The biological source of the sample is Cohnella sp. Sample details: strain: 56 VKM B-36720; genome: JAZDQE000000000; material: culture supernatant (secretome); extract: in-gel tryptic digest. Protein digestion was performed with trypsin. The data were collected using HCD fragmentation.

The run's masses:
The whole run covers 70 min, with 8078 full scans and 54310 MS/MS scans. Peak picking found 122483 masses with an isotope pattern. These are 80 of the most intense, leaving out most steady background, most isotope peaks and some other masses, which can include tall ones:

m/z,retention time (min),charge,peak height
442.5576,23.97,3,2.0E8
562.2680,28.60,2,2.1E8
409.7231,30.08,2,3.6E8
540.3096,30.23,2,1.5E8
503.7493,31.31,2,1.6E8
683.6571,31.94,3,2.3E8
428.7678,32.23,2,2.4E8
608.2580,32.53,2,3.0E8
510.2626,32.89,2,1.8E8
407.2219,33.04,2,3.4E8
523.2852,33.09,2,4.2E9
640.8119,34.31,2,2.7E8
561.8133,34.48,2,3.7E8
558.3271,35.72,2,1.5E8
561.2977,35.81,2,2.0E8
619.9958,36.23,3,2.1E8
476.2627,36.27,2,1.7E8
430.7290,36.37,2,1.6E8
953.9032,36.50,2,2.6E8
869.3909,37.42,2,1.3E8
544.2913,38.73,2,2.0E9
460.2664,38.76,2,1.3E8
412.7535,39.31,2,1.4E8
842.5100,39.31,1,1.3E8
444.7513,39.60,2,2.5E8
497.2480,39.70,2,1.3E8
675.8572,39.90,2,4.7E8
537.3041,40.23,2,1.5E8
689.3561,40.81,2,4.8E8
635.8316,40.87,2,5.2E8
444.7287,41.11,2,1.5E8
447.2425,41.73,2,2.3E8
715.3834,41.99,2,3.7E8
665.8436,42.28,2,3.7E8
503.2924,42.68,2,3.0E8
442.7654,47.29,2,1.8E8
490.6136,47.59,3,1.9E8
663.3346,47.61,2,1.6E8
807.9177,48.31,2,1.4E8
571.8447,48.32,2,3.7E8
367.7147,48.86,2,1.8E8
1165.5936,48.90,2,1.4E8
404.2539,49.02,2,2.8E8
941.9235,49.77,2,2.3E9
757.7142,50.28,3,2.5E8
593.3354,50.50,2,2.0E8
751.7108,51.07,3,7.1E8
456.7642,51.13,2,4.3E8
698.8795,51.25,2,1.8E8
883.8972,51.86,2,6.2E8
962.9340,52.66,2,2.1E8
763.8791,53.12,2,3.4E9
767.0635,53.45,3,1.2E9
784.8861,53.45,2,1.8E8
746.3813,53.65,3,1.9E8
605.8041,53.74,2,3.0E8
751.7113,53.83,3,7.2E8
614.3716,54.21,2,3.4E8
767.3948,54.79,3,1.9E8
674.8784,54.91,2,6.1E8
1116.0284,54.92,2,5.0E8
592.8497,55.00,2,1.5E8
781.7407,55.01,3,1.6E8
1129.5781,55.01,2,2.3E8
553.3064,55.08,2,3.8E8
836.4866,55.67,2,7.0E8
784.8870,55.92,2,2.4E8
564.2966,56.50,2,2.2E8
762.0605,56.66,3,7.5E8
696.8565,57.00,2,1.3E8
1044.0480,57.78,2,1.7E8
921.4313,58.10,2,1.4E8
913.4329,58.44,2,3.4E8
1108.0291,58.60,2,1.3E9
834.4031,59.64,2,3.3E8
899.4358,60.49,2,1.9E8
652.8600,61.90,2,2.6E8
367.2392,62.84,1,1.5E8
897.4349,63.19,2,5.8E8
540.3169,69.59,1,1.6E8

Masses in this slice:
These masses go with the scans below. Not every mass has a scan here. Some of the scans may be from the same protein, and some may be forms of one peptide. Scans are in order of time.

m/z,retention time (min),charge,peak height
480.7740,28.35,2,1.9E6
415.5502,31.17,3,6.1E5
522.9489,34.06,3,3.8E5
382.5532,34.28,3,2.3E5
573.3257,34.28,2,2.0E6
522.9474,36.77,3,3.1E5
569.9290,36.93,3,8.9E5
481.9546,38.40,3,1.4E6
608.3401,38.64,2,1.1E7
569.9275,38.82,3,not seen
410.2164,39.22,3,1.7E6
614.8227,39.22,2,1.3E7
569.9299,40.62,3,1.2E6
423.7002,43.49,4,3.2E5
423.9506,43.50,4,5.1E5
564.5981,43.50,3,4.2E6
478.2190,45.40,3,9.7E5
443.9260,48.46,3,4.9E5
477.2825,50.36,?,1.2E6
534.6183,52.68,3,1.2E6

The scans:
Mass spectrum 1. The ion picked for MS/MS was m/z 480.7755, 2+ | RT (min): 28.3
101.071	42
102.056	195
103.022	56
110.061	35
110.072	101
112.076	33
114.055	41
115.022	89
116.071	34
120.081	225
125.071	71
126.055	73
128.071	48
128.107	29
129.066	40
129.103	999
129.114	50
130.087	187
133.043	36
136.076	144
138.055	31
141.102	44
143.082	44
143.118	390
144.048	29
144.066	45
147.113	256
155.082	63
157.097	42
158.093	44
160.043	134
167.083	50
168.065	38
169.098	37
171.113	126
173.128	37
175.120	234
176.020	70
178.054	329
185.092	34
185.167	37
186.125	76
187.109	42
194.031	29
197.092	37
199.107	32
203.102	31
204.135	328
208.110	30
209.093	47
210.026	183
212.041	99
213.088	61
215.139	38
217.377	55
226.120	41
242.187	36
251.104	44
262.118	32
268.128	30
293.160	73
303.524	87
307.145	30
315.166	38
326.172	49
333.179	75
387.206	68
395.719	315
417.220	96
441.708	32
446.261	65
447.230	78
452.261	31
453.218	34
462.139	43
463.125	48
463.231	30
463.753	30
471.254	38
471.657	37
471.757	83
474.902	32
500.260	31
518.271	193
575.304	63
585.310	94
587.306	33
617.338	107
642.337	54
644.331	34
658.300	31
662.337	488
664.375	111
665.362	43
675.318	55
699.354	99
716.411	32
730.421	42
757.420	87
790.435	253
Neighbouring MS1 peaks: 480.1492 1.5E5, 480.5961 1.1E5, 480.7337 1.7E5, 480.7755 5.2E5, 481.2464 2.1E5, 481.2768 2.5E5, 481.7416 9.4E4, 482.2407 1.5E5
Candidates:
#1 GLKSEIEGK, 0.99
Peaks accounted for: y1-H2O (129.103); y6 (662.337); a2 (143.118); y2 (204.135); y7 2+ (395.719); y1 (147.113); y7 (790.435); imm. E (102.056); y1-NH3 (130.087); b2 (171.113); b7 (757.420); y2-H2O (186.125); y3 (333.179); y7-NH3 2+ (387.206); y4 (446.261); y5 (575.304); y2-NH3 (187.109); y3-H2O (315.166); y6-H2O (644.331); y8 2+ (452.261)

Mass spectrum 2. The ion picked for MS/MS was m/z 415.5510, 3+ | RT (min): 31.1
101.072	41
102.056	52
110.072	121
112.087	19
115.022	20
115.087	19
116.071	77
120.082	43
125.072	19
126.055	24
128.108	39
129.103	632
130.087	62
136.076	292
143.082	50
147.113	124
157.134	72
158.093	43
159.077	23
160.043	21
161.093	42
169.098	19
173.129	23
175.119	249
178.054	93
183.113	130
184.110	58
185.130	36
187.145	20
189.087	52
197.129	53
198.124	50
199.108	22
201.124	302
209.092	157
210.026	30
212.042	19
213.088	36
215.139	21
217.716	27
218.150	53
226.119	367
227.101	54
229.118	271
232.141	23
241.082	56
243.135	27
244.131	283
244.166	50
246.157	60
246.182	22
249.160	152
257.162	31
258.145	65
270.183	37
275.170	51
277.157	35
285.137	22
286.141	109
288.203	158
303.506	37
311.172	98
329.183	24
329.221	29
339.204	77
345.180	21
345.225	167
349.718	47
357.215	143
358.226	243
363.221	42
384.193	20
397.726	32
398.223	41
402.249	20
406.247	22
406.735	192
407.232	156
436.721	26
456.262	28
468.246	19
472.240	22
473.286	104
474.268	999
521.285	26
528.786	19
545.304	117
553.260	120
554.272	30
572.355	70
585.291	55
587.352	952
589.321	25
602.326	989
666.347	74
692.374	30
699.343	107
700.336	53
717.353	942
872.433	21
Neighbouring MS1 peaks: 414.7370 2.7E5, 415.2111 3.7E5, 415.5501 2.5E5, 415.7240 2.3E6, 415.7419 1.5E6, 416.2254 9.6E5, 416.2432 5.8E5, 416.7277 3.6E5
Candidates:
#1 STLASSIM(ox)GHPK, 0.90
Peaks accounted for: y1-H2O (129.103); y1 (147.113); imm. H (110.072); y1-NH3 (130.087); y5 (585.291); b2 (189.087); y2 (244.166); a2 (161.093); y8 2+ (436.721); y5-CH4SO (521.285); y9 2+ (472.240); y8 (872.433); y7-H2O 2+ (384.193); y10 2+ (528.786)

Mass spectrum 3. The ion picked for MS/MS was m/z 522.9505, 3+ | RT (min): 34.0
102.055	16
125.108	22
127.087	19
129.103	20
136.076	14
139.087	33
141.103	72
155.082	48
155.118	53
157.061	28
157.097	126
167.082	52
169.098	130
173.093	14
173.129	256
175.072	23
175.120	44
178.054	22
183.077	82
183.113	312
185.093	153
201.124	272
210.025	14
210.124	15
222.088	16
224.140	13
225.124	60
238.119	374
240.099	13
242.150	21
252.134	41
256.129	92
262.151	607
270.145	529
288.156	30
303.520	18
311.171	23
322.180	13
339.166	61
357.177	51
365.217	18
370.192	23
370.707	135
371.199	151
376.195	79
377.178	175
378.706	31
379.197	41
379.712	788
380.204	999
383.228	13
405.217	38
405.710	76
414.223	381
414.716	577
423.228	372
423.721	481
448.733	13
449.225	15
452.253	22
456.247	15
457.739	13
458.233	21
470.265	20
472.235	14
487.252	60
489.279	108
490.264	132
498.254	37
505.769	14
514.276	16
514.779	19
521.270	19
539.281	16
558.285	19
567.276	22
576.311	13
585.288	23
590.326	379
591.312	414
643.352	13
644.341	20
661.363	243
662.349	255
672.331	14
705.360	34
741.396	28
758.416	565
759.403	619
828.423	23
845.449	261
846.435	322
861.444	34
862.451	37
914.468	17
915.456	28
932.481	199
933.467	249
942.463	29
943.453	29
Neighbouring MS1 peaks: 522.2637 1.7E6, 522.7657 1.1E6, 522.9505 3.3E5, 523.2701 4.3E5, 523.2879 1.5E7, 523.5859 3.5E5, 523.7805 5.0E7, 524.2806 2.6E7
Candidates:
#1 (ac)-DKAQRVSSLDHLR, 0.65
#2 DK(ac)AQRVSSLDHLR, 0.25
#3 anything else, 0.10
Positional isomers that this scan does not fully resolve.
Peaks accounted for, assuming the first: b7 2+ (414.223); b6 2+ (370.707); b7-NH3 2+ (405.710); b3-H2O (339.166); b3 (357.177); y1 (175.120); b7-H2O 2+ (405.217); b9 2+ 13C (514.779); b8 (914.468); b9 2+ (514.276); b8-NH3 2+ (449.225); b9-NH3 2+ (505.769); b8-H2O 2+ (448.733); b8 2+ (457.739)
Apparently also in the isolation window: LSSPATLNSR (2+, m/z 523.29): b2 (201.124); y2 (262.151); b3 (288.156); y3 (376.195); b5 (456.247); y4 (489.279); y5 (590.326); y6 (661.363); y7 (758.416); y8 (845.449); y9 (932.481)

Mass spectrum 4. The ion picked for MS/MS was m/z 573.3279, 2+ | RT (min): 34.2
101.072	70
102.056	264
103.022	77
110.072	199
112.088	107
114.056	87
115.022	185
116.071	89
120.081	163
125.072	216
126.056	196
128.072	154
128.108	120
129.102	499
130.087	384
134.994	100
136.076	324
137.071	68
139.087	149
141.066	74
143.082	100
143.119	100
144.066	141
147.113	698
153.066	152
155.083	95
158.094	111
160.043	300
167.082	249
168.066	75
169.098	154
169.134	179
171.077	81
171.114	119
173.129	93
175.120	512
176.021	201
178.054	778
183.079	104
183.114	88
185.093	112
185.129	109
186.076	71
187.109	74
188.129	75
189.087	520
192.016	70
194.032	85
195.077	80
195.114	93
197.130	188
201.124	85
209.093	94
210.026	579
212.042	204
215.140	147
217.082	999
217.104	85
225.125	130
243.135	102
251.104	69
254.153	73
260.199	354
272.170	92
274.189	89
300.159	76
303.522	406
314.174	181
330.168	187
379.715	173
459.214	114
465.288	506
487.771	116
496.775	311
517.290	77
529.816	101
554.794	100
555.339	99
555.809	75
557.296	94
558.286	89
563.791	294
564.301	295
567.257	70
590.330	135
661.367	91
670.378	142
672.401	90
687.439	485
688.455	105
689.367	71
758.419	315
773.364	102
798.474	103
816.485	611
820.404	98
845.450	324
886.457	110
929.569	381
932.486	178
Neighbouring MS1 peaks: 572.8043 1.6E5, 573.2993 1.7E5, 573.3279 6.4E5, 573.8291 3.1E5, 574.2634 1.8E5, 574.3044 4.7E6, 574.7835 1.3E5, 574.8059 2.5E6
Candidates:
#1 SEIEGKEILK, 0.99
Peaks accounted for: b2 (217.082); y1 (147.113); y7 (816.485); a2 (189.087); y8 2+ (465.288); y1-H2O (129.102); y6 (687.439); y1-NH3 (130.087); y8 (929.569); y2 (260.199); imm. E (102.056); b3 (330.168); b4 (459.214); b8 (886.457); y7-H2O (798.474); b7 (773.364); y9 2+ (529.816); int. IEG (300.159)

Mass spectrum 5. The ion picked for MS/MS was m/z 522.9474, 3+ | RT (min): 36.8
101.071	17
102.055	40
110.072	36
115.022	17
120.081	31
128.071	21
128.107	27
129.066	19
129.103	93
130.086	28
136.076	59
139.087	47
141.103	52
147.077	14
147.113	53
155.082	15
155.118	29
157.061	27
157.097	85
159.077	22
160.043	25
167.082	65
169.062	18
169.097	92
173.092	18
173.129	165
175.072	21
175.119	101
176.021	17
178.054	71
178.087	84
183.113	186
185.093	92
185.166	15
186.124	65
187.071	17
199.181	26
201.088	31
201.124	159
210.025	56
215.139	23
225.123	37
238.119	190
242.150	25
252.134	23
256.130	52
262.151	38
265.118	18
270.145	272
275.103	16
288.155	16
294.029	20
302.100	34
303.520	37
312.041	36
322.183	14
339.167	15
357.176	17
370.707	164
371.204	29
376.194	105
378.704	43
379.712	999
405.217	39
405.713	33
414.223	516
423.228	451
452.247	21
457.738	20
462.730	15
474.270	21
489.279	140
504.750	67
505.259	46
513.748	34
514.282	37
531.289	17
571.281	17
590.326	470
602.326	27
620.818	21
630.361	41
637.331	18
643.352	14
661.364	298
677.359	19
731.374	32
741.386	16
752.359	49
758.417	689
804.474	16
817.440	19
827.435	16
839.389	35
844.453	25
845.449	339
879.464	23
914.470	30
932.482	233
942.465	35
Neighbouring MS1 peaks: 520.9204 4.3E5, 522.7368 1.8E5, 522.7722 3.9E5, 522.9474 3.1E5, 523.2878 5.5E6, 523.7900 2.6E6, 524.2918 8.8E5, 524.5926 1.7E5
Candidates:
#1 (ac)-DKAQRVSSLDHLR, 0.70
#2 anything else, 0.30
Peaks accounted for: b7 2+ (414.223); b6 2+ (370.707); y1 (175.119); b7-H2O 2+ (405.217); b9 2+ (514.282); imm. H (110.072); b7-NH3 2+ (405.713); b8 (914.470); b8 2+ (457.738); imm. Q (101.071); b3 (357.176); b7 (827.435); b3-H2O (339.167)
Apparently also in the isolation window: LSSPATLNSR (2+, m/z 523.29): b2 (201.124); y2 (262.151); b3 (288.155); y3 (376.194); y4 (489.279); y5 (590.326); y6 (661.364); y7 (758.417); y8 (845.449); y9 (932.482)

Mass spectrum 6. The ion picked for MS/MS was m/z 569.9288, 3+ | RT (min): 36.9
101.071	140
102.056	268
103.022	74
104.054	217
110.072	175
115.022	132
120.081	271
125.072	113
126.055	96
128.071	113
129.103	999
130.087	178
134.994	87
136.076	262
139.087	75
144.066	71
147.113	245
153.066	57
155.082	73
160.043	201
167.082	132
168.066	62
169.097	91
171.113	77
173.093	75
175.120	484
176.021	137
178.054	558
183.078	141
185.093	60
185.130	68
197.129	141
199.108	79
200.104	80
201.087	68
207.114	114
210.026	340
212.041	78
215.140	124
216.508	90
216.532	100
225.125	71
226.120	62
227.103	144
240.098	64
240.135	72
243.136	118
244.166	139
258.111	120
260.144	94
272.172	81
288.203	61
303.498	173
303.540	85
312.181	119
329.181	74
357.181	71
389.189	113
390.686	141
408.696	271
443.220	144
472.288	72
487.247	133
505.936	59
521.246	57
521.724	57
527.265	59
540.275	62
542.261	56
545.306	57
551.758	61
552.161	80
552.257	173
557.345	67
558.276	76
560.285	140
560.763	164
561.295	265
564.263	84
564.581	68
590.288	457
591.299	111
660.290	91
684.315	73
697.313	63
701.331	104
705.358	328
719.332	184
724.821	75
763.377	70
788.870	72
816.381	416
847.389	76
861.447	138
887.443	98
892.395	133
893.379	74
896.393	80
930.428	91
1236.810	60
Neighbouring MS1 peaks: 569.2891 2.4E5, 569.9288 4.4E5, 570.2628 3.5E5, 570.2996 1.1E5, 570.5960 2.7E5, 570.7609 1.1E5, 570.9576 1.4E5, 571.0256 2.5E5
Candidates:
#1 MKELEM(ox)NPEFMHR, 0.99
Peaks accounted for: y1 (175.120); y4 (590.288); y6 (816.381); y6 2+ (408.696); imm. F (120.081); imm. E (102.056); imm. M (104.054); y5 (719.332); imm. H (110.072); y3 (443.220); b7 (892.395); y2 (312.181); b3 (389.189); b2 (260.144); y7 (930.428); y11 2+ (724.821); y12 2+ (788.870)

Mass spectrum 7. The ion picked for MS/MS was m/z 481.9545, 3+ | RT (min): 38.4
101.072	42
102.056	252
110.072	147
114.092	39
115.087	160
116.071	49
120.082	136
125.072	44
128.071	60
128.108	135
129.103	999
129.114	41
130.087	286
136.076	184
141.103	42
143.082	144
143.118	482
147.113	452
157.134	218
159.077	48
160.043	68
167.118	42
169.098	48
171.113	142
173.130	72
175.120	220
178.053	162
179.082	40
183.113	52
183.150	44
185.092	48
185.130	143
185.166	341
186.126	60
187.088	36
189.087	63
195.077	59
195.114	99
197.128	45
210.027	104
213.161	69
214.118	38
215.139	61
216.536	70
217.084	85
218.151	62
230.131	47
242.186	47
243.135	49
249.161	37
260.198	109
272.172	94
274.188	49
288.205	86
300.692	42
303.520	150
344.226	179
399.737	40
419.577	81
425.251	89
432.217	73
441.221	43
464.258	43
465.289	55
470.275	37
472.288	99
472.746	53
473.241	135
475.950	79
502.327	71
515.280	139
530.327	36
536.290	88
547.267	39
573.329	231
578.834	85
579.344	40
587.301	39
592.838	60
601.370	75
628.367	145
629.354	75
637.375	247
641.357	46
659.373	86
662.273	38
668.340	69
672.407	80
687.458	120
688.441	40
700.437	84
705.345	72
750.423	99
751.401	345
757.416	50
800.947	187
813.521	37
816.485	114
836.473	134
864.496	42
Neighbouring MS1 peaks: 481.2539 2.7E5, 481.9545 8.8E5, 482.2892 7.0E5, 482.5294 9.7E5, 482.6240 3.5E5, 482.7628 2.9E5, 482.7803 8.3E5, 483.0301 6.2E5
Compared with scan 4, the neutral mass is about 298.20 Da heavier. Recurring here: that scan's y1, y2, y7 and y8 2+. Shifted by that mass: scan 4's b2 to 515.280 (b5 here), b3 to 628.367 (b6 here), b4 to 757.416 (b7 here).
Candidates:
#1 GLKSEIEGKEILK, 0.99
Peaks accounted for: y1-H2O (129.103); a2 (143.118); y1 (147.113); y1-NH3 (130.087); imm. E (102.056); y11 2+ (637.375); y10 2+ (573.329); y6 2+ (344.226); b6 (628.367); b2 (171.113); b5 (515.280); y7 (816.485); y2 (260.198); y11 3+ (425.251); b10 2+ (536.290); p-H2O 3+ (475.950); y4 (502.327); b11 2+ (592.838); y8 2+ (465.289); b7 (757.416); y2-H2O (242.186); b3-H2O 2+ (141.103); y7-H2O 2+ (399.737)

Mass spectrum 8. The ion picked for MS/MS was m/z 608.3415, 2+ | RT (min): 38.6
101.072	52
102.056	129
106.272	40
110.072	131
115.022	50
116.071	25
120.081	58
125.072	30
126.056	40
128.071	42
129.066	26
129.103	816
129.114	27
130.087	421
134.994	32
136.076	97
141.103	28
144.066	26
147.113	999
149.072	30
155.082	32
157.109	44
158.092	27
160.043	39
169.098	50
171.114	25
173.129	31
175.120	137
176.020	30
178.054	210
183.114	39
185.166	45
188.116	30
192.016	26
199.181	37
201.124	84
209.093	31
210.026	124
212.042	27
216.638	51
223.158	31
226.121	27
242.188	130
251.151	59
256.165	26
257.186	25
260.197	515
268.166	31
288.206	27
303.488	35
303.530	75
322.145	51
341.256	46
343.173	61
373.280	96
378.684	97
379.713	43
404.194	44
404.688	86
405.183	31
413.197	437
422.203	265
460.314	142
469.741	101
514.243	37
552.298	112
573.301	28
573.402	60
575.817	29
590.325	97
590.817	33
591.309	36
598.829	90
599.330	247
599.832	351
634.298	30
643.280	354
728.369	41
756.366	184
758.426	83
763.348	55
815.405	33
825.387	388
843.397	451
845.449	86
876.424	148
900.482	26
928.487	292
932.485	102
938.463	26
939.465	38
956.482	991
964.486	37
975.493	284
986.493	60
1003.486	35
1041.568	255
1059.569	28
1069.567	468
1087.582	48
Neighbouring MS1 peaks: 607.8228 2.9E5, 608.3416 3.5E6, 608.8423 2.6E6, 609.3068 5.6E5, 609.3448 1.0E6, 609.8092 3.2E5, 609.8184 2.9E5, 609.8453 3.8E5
Candidates:
#1 RGEGNEISLIK, 0.99
Peaks accounted for: y1 (147.113); b9 (956.482); y1-H2O (129.103); y2 (260.197); b10 (1069.567); b8 (843.397); b8-H2O 2+ (413.197); y1-NH3 (130.087); b8-H2O (825.387); b6 (643.280); p-NH3 2+ (599.832); a9 (928.487); b8 2+ (422.203); y10-H2O (1041.568); p-H2O 2+ (599.330); b7 (756.366); y4 (460.314); y2-H2O (242.188); imm. E (102.056); b9-H2O 2+ (469.741); b7 2+ (378.684); y3 (373.280); int. IS (201.124); b3 (343.173); y5 (573.402); b6 2+ (322.145); a7 (728.369); int. IS-H2O (183.114); b5 (514.243); a8 (815.405); int. IS-CO (173.129); y10 (1059.569); a1 (129.114); b9-H2O (938.463)

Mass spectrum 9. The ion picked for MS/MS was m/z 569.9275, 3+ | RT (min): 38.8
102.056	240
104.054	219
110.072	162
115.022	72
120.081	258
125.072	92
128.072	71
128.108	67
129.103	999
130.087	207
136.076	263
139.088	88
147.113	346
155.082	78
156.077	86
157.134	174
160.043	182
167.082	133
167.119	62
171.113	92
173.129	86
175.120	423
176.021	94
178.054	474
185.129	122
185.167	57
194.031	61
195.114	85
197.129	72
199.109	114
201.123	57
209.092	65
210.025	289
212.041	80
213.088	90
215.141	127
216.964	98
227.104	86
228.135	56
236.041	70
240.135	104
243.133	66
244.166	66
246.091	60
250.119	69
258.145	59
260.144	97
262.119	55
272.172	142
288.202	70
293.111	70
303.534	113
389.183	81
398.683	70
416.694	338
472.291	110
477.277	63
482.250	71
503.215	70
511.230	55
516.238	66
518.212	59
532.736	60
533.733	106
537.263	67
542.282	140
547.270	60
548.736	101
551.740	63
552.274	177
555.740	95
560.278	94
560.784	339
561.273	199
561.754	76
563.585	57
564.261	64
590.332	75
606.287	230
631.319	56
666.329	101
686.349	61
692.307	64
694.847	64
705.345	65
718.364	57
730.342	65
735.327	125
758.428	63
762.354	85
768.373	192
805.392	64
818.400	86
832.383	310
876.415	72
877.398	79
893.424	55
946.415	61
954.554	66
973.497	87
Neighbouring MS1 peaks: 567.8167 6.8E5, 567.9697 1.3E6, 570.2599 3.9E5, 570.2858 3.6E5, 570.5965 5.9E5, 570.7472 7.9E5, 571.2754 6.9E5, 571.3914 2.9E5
Same precursor as scan 6, but 2 min later. A modification may sit on another residue here, which would move the fragments between the two sites. Shared peaks include that scan's b2, b3 and y1.
Candidates:
#1 MKELEMNPEFM(ox)HR, 0.99
Peaks accounted for: y1 (175.120); y6 2+ (416.694); y6 (832.383); imm. F (120.081); imm. E (102.056); y4 (606.287); imm. M (104.054); imm. H (110.072); y4-CH4SO (542.282); y5 (735.327); b2 (260.144); b6 (762.354); b3 (389.183); p-NH3 3+ (564.261); y7 (946.415); b5 (631.319)

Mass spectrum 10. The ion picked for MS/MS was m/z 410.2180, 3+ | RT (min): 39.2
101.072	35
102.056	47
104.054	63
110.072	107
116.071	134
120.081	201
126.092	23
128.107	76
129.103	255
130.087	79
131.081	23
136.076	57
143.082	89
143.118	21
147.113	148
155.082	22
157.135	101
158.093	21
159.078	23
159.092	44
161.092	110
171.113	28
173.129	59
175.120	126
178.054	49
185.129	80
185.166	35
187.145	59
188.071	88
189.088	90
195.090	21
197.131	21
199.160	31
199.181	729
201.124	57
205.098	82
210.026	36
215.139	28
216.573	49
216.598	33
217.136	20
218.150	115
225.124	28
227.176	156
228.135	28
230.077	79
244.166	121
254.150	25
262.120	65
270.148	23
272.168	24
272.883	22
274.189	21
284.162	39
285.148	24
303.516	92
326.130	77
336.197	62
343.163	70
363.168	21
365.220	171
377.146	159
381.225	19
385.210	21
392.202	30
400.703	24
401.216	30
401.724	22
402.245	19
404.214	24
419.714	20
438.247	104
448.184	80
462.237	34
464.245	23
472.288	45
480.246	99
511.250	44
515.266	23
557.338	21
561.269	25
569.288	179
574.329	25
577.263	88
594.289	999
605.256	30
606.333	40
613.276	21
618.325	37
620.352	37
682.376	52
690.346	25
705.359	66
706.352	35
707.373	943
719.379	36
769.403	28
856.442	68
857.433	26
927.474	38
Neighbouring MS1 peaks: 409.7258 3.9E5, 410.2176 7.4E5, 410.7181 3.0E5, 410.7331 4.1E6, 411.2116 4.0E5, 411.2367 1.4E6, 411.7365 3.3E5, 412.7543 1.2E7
Compared with scan 2, the neutral mass is about 16.00 Da lighter. Shared peaks include that scan's b2, y1 and y2. Shifted by that mass, divided by the ion's charge: that scan's y5 to 569.288, y8 to 856.442, y9 2+ to 464.245.
Candidates:
#1 STLASSIMGHPK, 0.99
Peaks accounted for: y1-H2O (129.103); y5 (569.288); y1 (147.113); y2 (244.166); a2 (161.092); imm. H (110.072); y4 (438.247); b2 (189.088); y1-NH3 (130.087); y8 (856.442); imm. M (104.054); y6 (682.376); b3-H2O (284.162); y9 (927.474); y7 (769.403); p-H2O 3+ (404.214); y5 2+ (285.148); y9 2+ (464.245); y7 2+ (385.210); y8-H2O 2+ (419.714); y3 (381.225)

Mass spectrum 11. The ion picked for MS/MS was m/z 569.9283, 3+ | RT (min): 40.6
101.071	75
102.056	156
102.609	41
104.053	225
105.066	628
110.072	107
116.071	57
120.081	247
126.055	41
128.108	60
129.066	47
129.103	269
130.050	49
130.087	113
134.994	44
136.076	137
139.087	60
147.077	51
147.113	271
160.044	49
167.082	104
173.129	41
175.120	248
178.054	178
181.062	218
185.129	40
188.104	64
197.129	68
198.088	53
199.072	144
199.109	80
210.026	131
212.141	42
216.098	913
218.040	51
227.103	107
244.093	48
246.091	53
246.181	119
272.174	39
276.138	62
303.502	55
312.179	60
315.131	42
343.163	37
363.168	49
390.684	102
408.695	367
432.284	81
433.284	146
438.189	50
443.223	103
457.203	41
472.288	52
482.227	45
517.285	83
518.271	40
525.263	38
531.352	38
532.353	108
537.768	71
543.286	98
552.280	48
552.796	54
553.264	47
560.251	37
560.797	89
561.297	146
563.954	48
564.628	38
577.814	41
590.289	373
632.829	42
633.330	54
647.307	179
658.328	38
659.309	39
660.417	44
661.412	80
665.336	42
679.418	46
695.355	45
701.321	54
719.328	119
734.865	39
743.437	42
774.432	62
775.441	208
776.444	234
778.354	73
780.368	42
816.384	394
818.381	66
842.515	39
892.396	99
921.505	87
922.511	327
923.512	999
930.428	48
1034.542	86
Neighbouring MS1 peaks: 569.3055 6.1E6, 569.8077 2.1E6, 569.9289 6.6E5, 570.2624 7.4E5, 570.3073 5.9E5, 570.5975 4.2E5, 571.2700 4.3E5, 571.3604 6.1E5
The same precursor as scan 6, but 4 min later. A modification may sit on another residue here, which would move the fragments between the two sites. The peaks in common include scan 6's y1, y2, y3, y4, y5, y6, y6 2+ and y7.
Candidates:
#1 M(ox)KELEMNPEFMHR, 0.99
Peaks accounted for: y6 (816.384); y4 (590.289); y6 2+ (408.695); y1 (175.120); imm. F (120.081); imm. M (104.053); b5 (647.307); imm. E (102.056); y5 (719.328); imm. H (110.072); y3 (443.223); b7 (892.396); b6 (778.354); b2 (276.138); y2 (312.179); y5-H2O (701.321); b7-NH3 2+ (438.189); y7 (930.428); b2-CH4SO (212.141); y7-NH3 2+ (457.203); b4 (518.271)

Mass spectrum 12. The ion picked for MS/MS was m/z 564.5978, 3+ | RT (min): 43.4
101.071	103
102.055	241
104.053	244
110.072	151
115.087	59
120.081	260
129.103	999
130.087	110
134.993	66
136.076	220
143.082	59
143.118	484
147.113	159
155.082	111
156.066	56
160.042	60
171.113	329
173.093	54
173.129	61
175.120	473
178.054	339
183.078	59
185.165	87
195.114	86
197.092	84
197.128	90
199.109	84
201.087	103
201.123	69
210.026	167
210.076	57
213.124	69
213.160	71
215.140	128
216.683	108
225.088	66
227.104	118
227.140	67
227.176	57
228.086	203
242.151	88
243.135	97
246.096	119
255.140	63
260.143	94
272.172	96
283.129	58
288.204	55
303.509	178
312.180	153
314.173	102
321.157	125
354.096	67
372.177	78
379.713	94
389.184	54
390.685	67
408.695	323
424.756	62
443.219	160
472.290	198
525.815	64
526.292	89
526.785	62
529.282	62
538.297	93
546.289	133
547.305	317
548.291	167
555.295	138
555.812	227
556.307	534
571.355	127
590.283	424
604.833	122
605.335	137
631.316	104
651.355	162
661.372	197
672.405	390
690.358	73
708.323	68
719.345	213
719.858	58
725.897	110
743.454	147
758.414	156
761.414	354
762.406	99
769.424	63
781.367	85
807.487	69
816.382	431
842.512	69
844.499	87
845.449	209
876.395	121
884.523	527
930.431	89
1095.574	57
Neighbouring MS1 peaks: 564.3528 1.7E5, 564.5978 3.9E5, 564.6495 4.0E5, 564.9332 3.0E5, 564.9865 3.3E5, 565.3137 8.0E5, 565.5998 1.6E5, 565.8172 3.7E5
Relative to scan 9, the neutral mass is about 15.99 Da lighter. The peaks in common include scan 9's b2, b3, b5 and y1. Shifted by that mass, divided by the ion's charge: scan 9's y6 to 816.382, y6 2+ to 408.695, y7 to 930.431.
Candidates:
#1 MKELEMNPEFMHR, 0.99
Peaks accounted for: y1 (175.120); y6 (816.382); y4 (590.283); y6 2+ (408.695); imm. F (120.081); imm. M (104.053); imm. E (102.055); y3 (443.219); y2 (312.180); imm. H (110.072); b7 (876.395); b5 (631.316); b2 (260.143); y7 (930.431); int. ELE (372.177); b3 (389.184)

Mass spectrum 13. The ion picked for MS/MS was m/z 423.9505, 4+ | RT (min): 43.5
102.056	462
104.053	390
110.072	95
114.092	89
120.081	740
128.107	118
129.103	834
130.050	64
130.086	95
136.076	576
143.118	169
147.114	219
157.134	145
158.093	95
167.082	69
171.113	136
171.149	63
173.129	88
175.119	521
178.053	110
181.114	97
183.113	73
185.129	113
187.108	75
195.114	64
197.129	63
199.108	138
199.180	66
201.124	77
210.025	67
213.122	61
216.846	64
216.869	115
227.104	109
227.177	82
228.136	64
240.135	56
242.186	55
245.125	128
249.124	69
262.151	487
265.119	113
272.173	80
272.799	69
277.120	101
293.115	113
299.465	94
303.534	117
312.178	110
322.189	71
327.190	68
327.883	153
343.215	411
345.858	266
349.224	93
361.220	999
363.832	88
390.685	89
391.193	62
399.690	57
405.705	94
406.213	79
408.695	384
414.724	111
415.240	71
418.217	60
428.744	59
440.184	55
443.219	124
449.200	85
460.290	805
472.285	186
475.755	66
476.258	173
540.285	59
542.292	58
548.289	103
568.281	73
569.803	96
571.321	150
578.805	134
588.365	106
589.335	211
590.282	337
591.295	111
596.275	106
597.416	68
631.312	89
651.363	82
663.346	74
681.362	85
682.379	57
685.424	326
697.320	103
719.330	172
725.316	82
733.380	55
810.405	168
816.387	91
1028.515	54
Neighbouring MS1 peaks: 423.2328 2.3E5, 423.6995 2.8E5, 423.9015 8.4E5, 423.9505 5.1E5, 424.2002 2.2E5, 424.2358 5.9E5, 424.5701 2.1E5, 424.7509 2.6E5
Candidates:
#1 MKELEMNPEFMHR as its M+1 isotope, 0.98
Peaks accounted for: imm. F (120.081); y1 (175.119); imm. E (102.056); imm. M (104.053); y6 2+ (408.695); y4 (590.282); y5 (719.330); y3 (443.219); y2 (312.178); imm. H (110.072); y1-NH3 (158.093); y6 (816.387); b5 (631.312); y6 3+ (272.799); y6-H2O 2+ (399.690)

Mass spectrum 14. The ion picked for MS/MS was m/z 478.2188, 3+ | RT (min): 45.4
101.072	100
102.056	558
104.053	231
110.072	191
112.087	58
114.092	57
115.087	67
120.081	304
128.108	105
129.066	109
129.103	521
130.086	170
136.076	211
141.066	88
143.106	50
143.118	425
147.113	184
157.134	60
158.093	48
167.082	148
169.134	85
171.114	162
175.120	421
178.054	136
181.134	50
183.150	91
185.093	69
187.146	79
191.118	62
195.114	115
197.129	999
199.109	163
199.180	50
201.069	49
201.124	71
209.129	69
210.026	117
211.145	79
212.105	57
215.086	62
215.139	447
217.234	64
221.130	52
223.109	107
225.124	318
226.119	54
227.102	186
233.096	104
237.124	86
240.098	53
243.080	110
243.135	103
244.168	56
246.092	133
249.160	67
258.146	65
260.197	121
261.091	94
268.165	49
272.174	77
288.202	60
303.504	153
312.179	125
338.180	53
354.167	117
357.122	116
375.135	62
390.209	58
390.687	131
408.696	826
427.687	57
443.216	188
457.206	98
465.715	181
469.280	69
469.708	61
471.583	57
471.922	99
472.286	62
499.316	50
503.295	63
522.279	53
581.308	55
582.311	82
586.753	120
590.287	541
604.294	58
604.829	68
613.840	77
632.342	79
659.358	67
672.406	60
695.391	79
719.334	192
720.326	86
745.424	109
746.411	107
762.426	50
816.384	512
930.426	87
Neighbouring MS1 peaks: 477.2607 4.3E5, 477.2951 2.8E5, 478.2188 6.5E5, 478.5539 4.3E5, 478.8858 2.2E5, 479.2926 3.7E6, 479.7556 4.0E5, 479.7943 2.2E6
Against scan 12, this peptide measures about 259.14 Da lighter. Shared peaks include scan 12's y1, y2, y3, y4, y6, y6 2+ and y7.
Candidates:
#1 ELEMNPEFMHR, 0.99
Peaks accounted for: y6 2+ (408.696); a1 (102.056); y4 (590.287); y6 (816.384); a2 (215.139); y1 (175.120); b2-H2O (225.124); imm. F (120.081); imm. M (104.053); y5 (719.334); imm. H (110.072); y3 (443.216); y7 2+ (465.715); y2 (312.179); y9-H2O 2+ (586.753); b3-H2O (354.167); int. EMN-H2O (357.122); b2 (243.135); y7-NH3 2+ (457.206); y7 (930.426); int. EMN (375.135); imm. R-NH3 (112.087); y1-NH3 (158.093)

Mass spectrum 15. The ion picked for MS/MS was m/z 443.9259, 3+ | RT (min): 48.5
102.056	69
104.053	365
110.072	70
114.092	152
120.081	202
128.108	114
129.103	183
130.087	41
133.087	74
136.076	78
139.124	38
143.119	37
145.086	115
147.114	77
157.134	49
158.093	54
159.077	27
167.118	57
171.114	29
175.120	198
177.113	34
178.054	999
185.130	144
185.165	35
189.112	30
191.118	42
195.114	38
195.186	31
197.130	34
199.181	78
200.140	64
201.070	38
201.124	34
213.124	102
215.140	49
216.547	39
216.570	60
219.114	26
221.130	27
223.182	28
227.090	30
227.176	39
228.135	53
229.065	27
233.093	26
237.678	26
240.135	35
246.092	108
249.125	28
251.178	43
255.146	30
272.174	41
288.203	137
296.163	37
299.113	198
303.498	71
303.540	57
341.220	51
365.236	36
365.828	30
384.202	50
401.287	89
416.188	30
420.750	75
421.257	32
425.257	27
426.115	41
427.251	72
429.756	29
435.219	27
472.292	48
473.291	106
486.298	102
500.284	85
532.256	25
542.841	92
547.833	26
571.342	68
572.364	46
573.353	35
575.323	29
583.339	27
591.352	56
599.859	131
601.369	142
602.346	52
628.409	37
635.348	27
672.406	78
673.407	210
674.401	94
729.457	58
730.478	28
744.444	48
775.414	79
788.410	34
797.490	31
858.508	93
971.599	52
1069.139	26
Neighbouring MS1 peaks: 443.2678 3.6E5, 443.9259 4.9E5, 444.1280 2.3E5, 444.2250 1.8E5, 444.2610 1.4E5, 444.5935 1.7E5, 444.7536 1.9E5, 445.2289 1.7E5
Candidates:
#1 MNLLEKEALIR, 0.99
Peaks accounted for: imm. M (104.053); y1 (175.120); y5 (601.369); y2 (288.203); y10 2+ (599.859); b2 (246.092); y8 2+ (486.298); y7 (858.508); y9 2+ (542.841); y3 (401.287); y7-H2O 2+ (420.750); imm. E (102.056); y6 (729.457); y10-NH3 2+ (591.352); y1-NH3 (158.093); y8 (971.599); int. NLL (341.220); y6 2+ (365.236); y7 2+ (429.756); b2-NH3 (229.065)

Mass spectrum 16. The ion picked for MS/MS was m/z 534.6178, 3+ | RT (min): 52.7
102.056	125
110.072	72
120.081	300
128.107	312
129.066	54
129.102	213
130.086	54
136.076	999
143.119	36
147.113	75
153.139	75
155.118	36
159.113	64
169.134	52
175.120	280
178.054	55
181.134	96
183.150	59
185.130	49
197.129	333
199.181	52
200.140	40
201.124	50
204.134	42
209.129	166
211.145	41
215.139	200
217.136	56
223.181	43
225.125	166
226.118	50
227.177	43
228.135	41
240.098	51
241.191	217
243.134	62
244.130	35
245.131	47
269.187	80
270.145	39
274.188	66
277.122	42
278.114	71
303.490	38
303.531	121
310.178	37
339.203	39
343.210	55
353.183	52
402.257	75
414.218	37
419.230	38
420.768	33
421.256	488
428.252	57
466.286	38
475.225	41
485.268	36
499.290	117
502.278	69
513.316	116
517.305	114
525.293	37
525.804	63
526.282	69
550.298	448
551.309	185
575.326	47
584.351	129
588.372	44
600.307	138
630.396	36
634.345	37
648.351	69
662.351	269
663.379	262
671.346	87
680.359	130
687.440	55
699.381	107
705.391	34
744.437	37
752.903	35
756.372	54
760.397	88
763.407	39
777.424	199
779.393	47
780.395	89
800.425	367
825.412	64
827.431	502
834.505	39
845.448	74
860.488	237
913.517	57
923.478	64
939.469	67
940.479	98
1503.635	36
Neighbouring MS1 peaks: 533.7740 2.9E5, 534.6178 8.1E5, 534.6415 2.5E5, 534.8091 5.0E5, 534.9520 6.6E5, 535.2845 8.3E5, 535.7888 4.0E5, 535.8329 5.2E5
Candidates:
#1 DKLAAYYNLEFVR, 0.99
Peaks accounted for: imm. Y (136.076); y3 (421.256); y4 (550.298); imm. F (120.081); y1 (175.120); b6 (662.351); y5 (663.379); y6 (777.424); imm. E (102.056); b5 (499.290); y7 (940.479); y6-NH3 (760.397); y11-NH3 2+ (671.346); b8 (939.469); y2 (274.188); y7-NH3 (923.478); b7 (825.412); b4 (428.252); b2-H2O (226.118); b3-H2O (339.203); int. LAAY (419.230); b2 (244.130)

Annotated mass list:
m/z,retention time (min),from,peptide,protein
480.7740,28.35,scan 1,GLKSEIEGK,sufC
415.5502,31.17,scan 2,STLASSIM(ox)GHPK,sufC
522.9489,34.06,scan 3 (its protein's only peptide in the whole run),(ac)-DKAQRVSSLDHLR (site uncertain),Peptidoglycan/LPS O-acetylase OafA/YrhL (A0A3D9KD29) (rests on one peptide)
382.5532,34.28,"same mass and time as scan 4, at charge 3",SEIEGKEILK,sufC
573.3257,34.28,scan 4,SEIEGKEILK,sufC
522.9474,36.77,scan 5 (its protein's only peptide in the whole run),(ac)-DKAQRVSSLDHLR (uncertain),"Peptidoglycan/LPS O-acetylase OafA/YrhL (A0A3D9KD29), if the peptide is right (rests on one peptide)"
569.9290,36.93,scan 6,MKELEM(ox)NPEFMHR,sufC
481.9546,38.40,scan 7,GLKSEIEGKEILK,sufC
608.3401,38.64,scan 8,RGEGNEISLIK,sufC
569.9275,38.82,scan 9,MKELEMNPEFM(ox)HR,sufC
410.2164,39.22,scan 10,STLASSIMGHPK,sufC
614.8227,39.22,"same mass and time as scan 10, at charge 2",STLASSIMGHPK,sufC
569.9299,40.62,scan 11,M(ox)KELEMNPEFMHR,sufC
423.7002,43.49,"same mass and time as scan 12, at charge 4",MKELEMNPEFMHR,sufC
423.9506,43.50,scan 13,MKELEMNPEFMHR as its M+1 isotope,sufC
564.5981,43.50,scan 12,MKELEMNPEFMHR,sufC
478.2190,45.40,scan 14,ELEMNPEFMHR,sufC
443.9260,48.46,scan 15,MNLLEKEALIR,cysH
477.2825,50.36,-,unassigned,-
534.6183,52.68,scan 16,DKLAAYYNLEFVR,cysH

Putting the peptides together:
- Scans 1, 2, 4, 6, 7, 8, 9, 10, 11, 12, 13 and 14: 7 peptides of Fe-S cluster assembly ATPase SufC (sufC, A0ABT6TFQ2, Cohnella hashimotonis). These scans cover residues 9-21, 44-55, 110-120 and 129-141 of its 259 residues.
- Scans 15 and 16: 2 peptides of Adenosine 5'-phosphosulfate reductase (cysH, A0ABT6T9C4, Cohnella hashimotonis). These scans cover residues 1-11 and 79-91 of its 230 residues.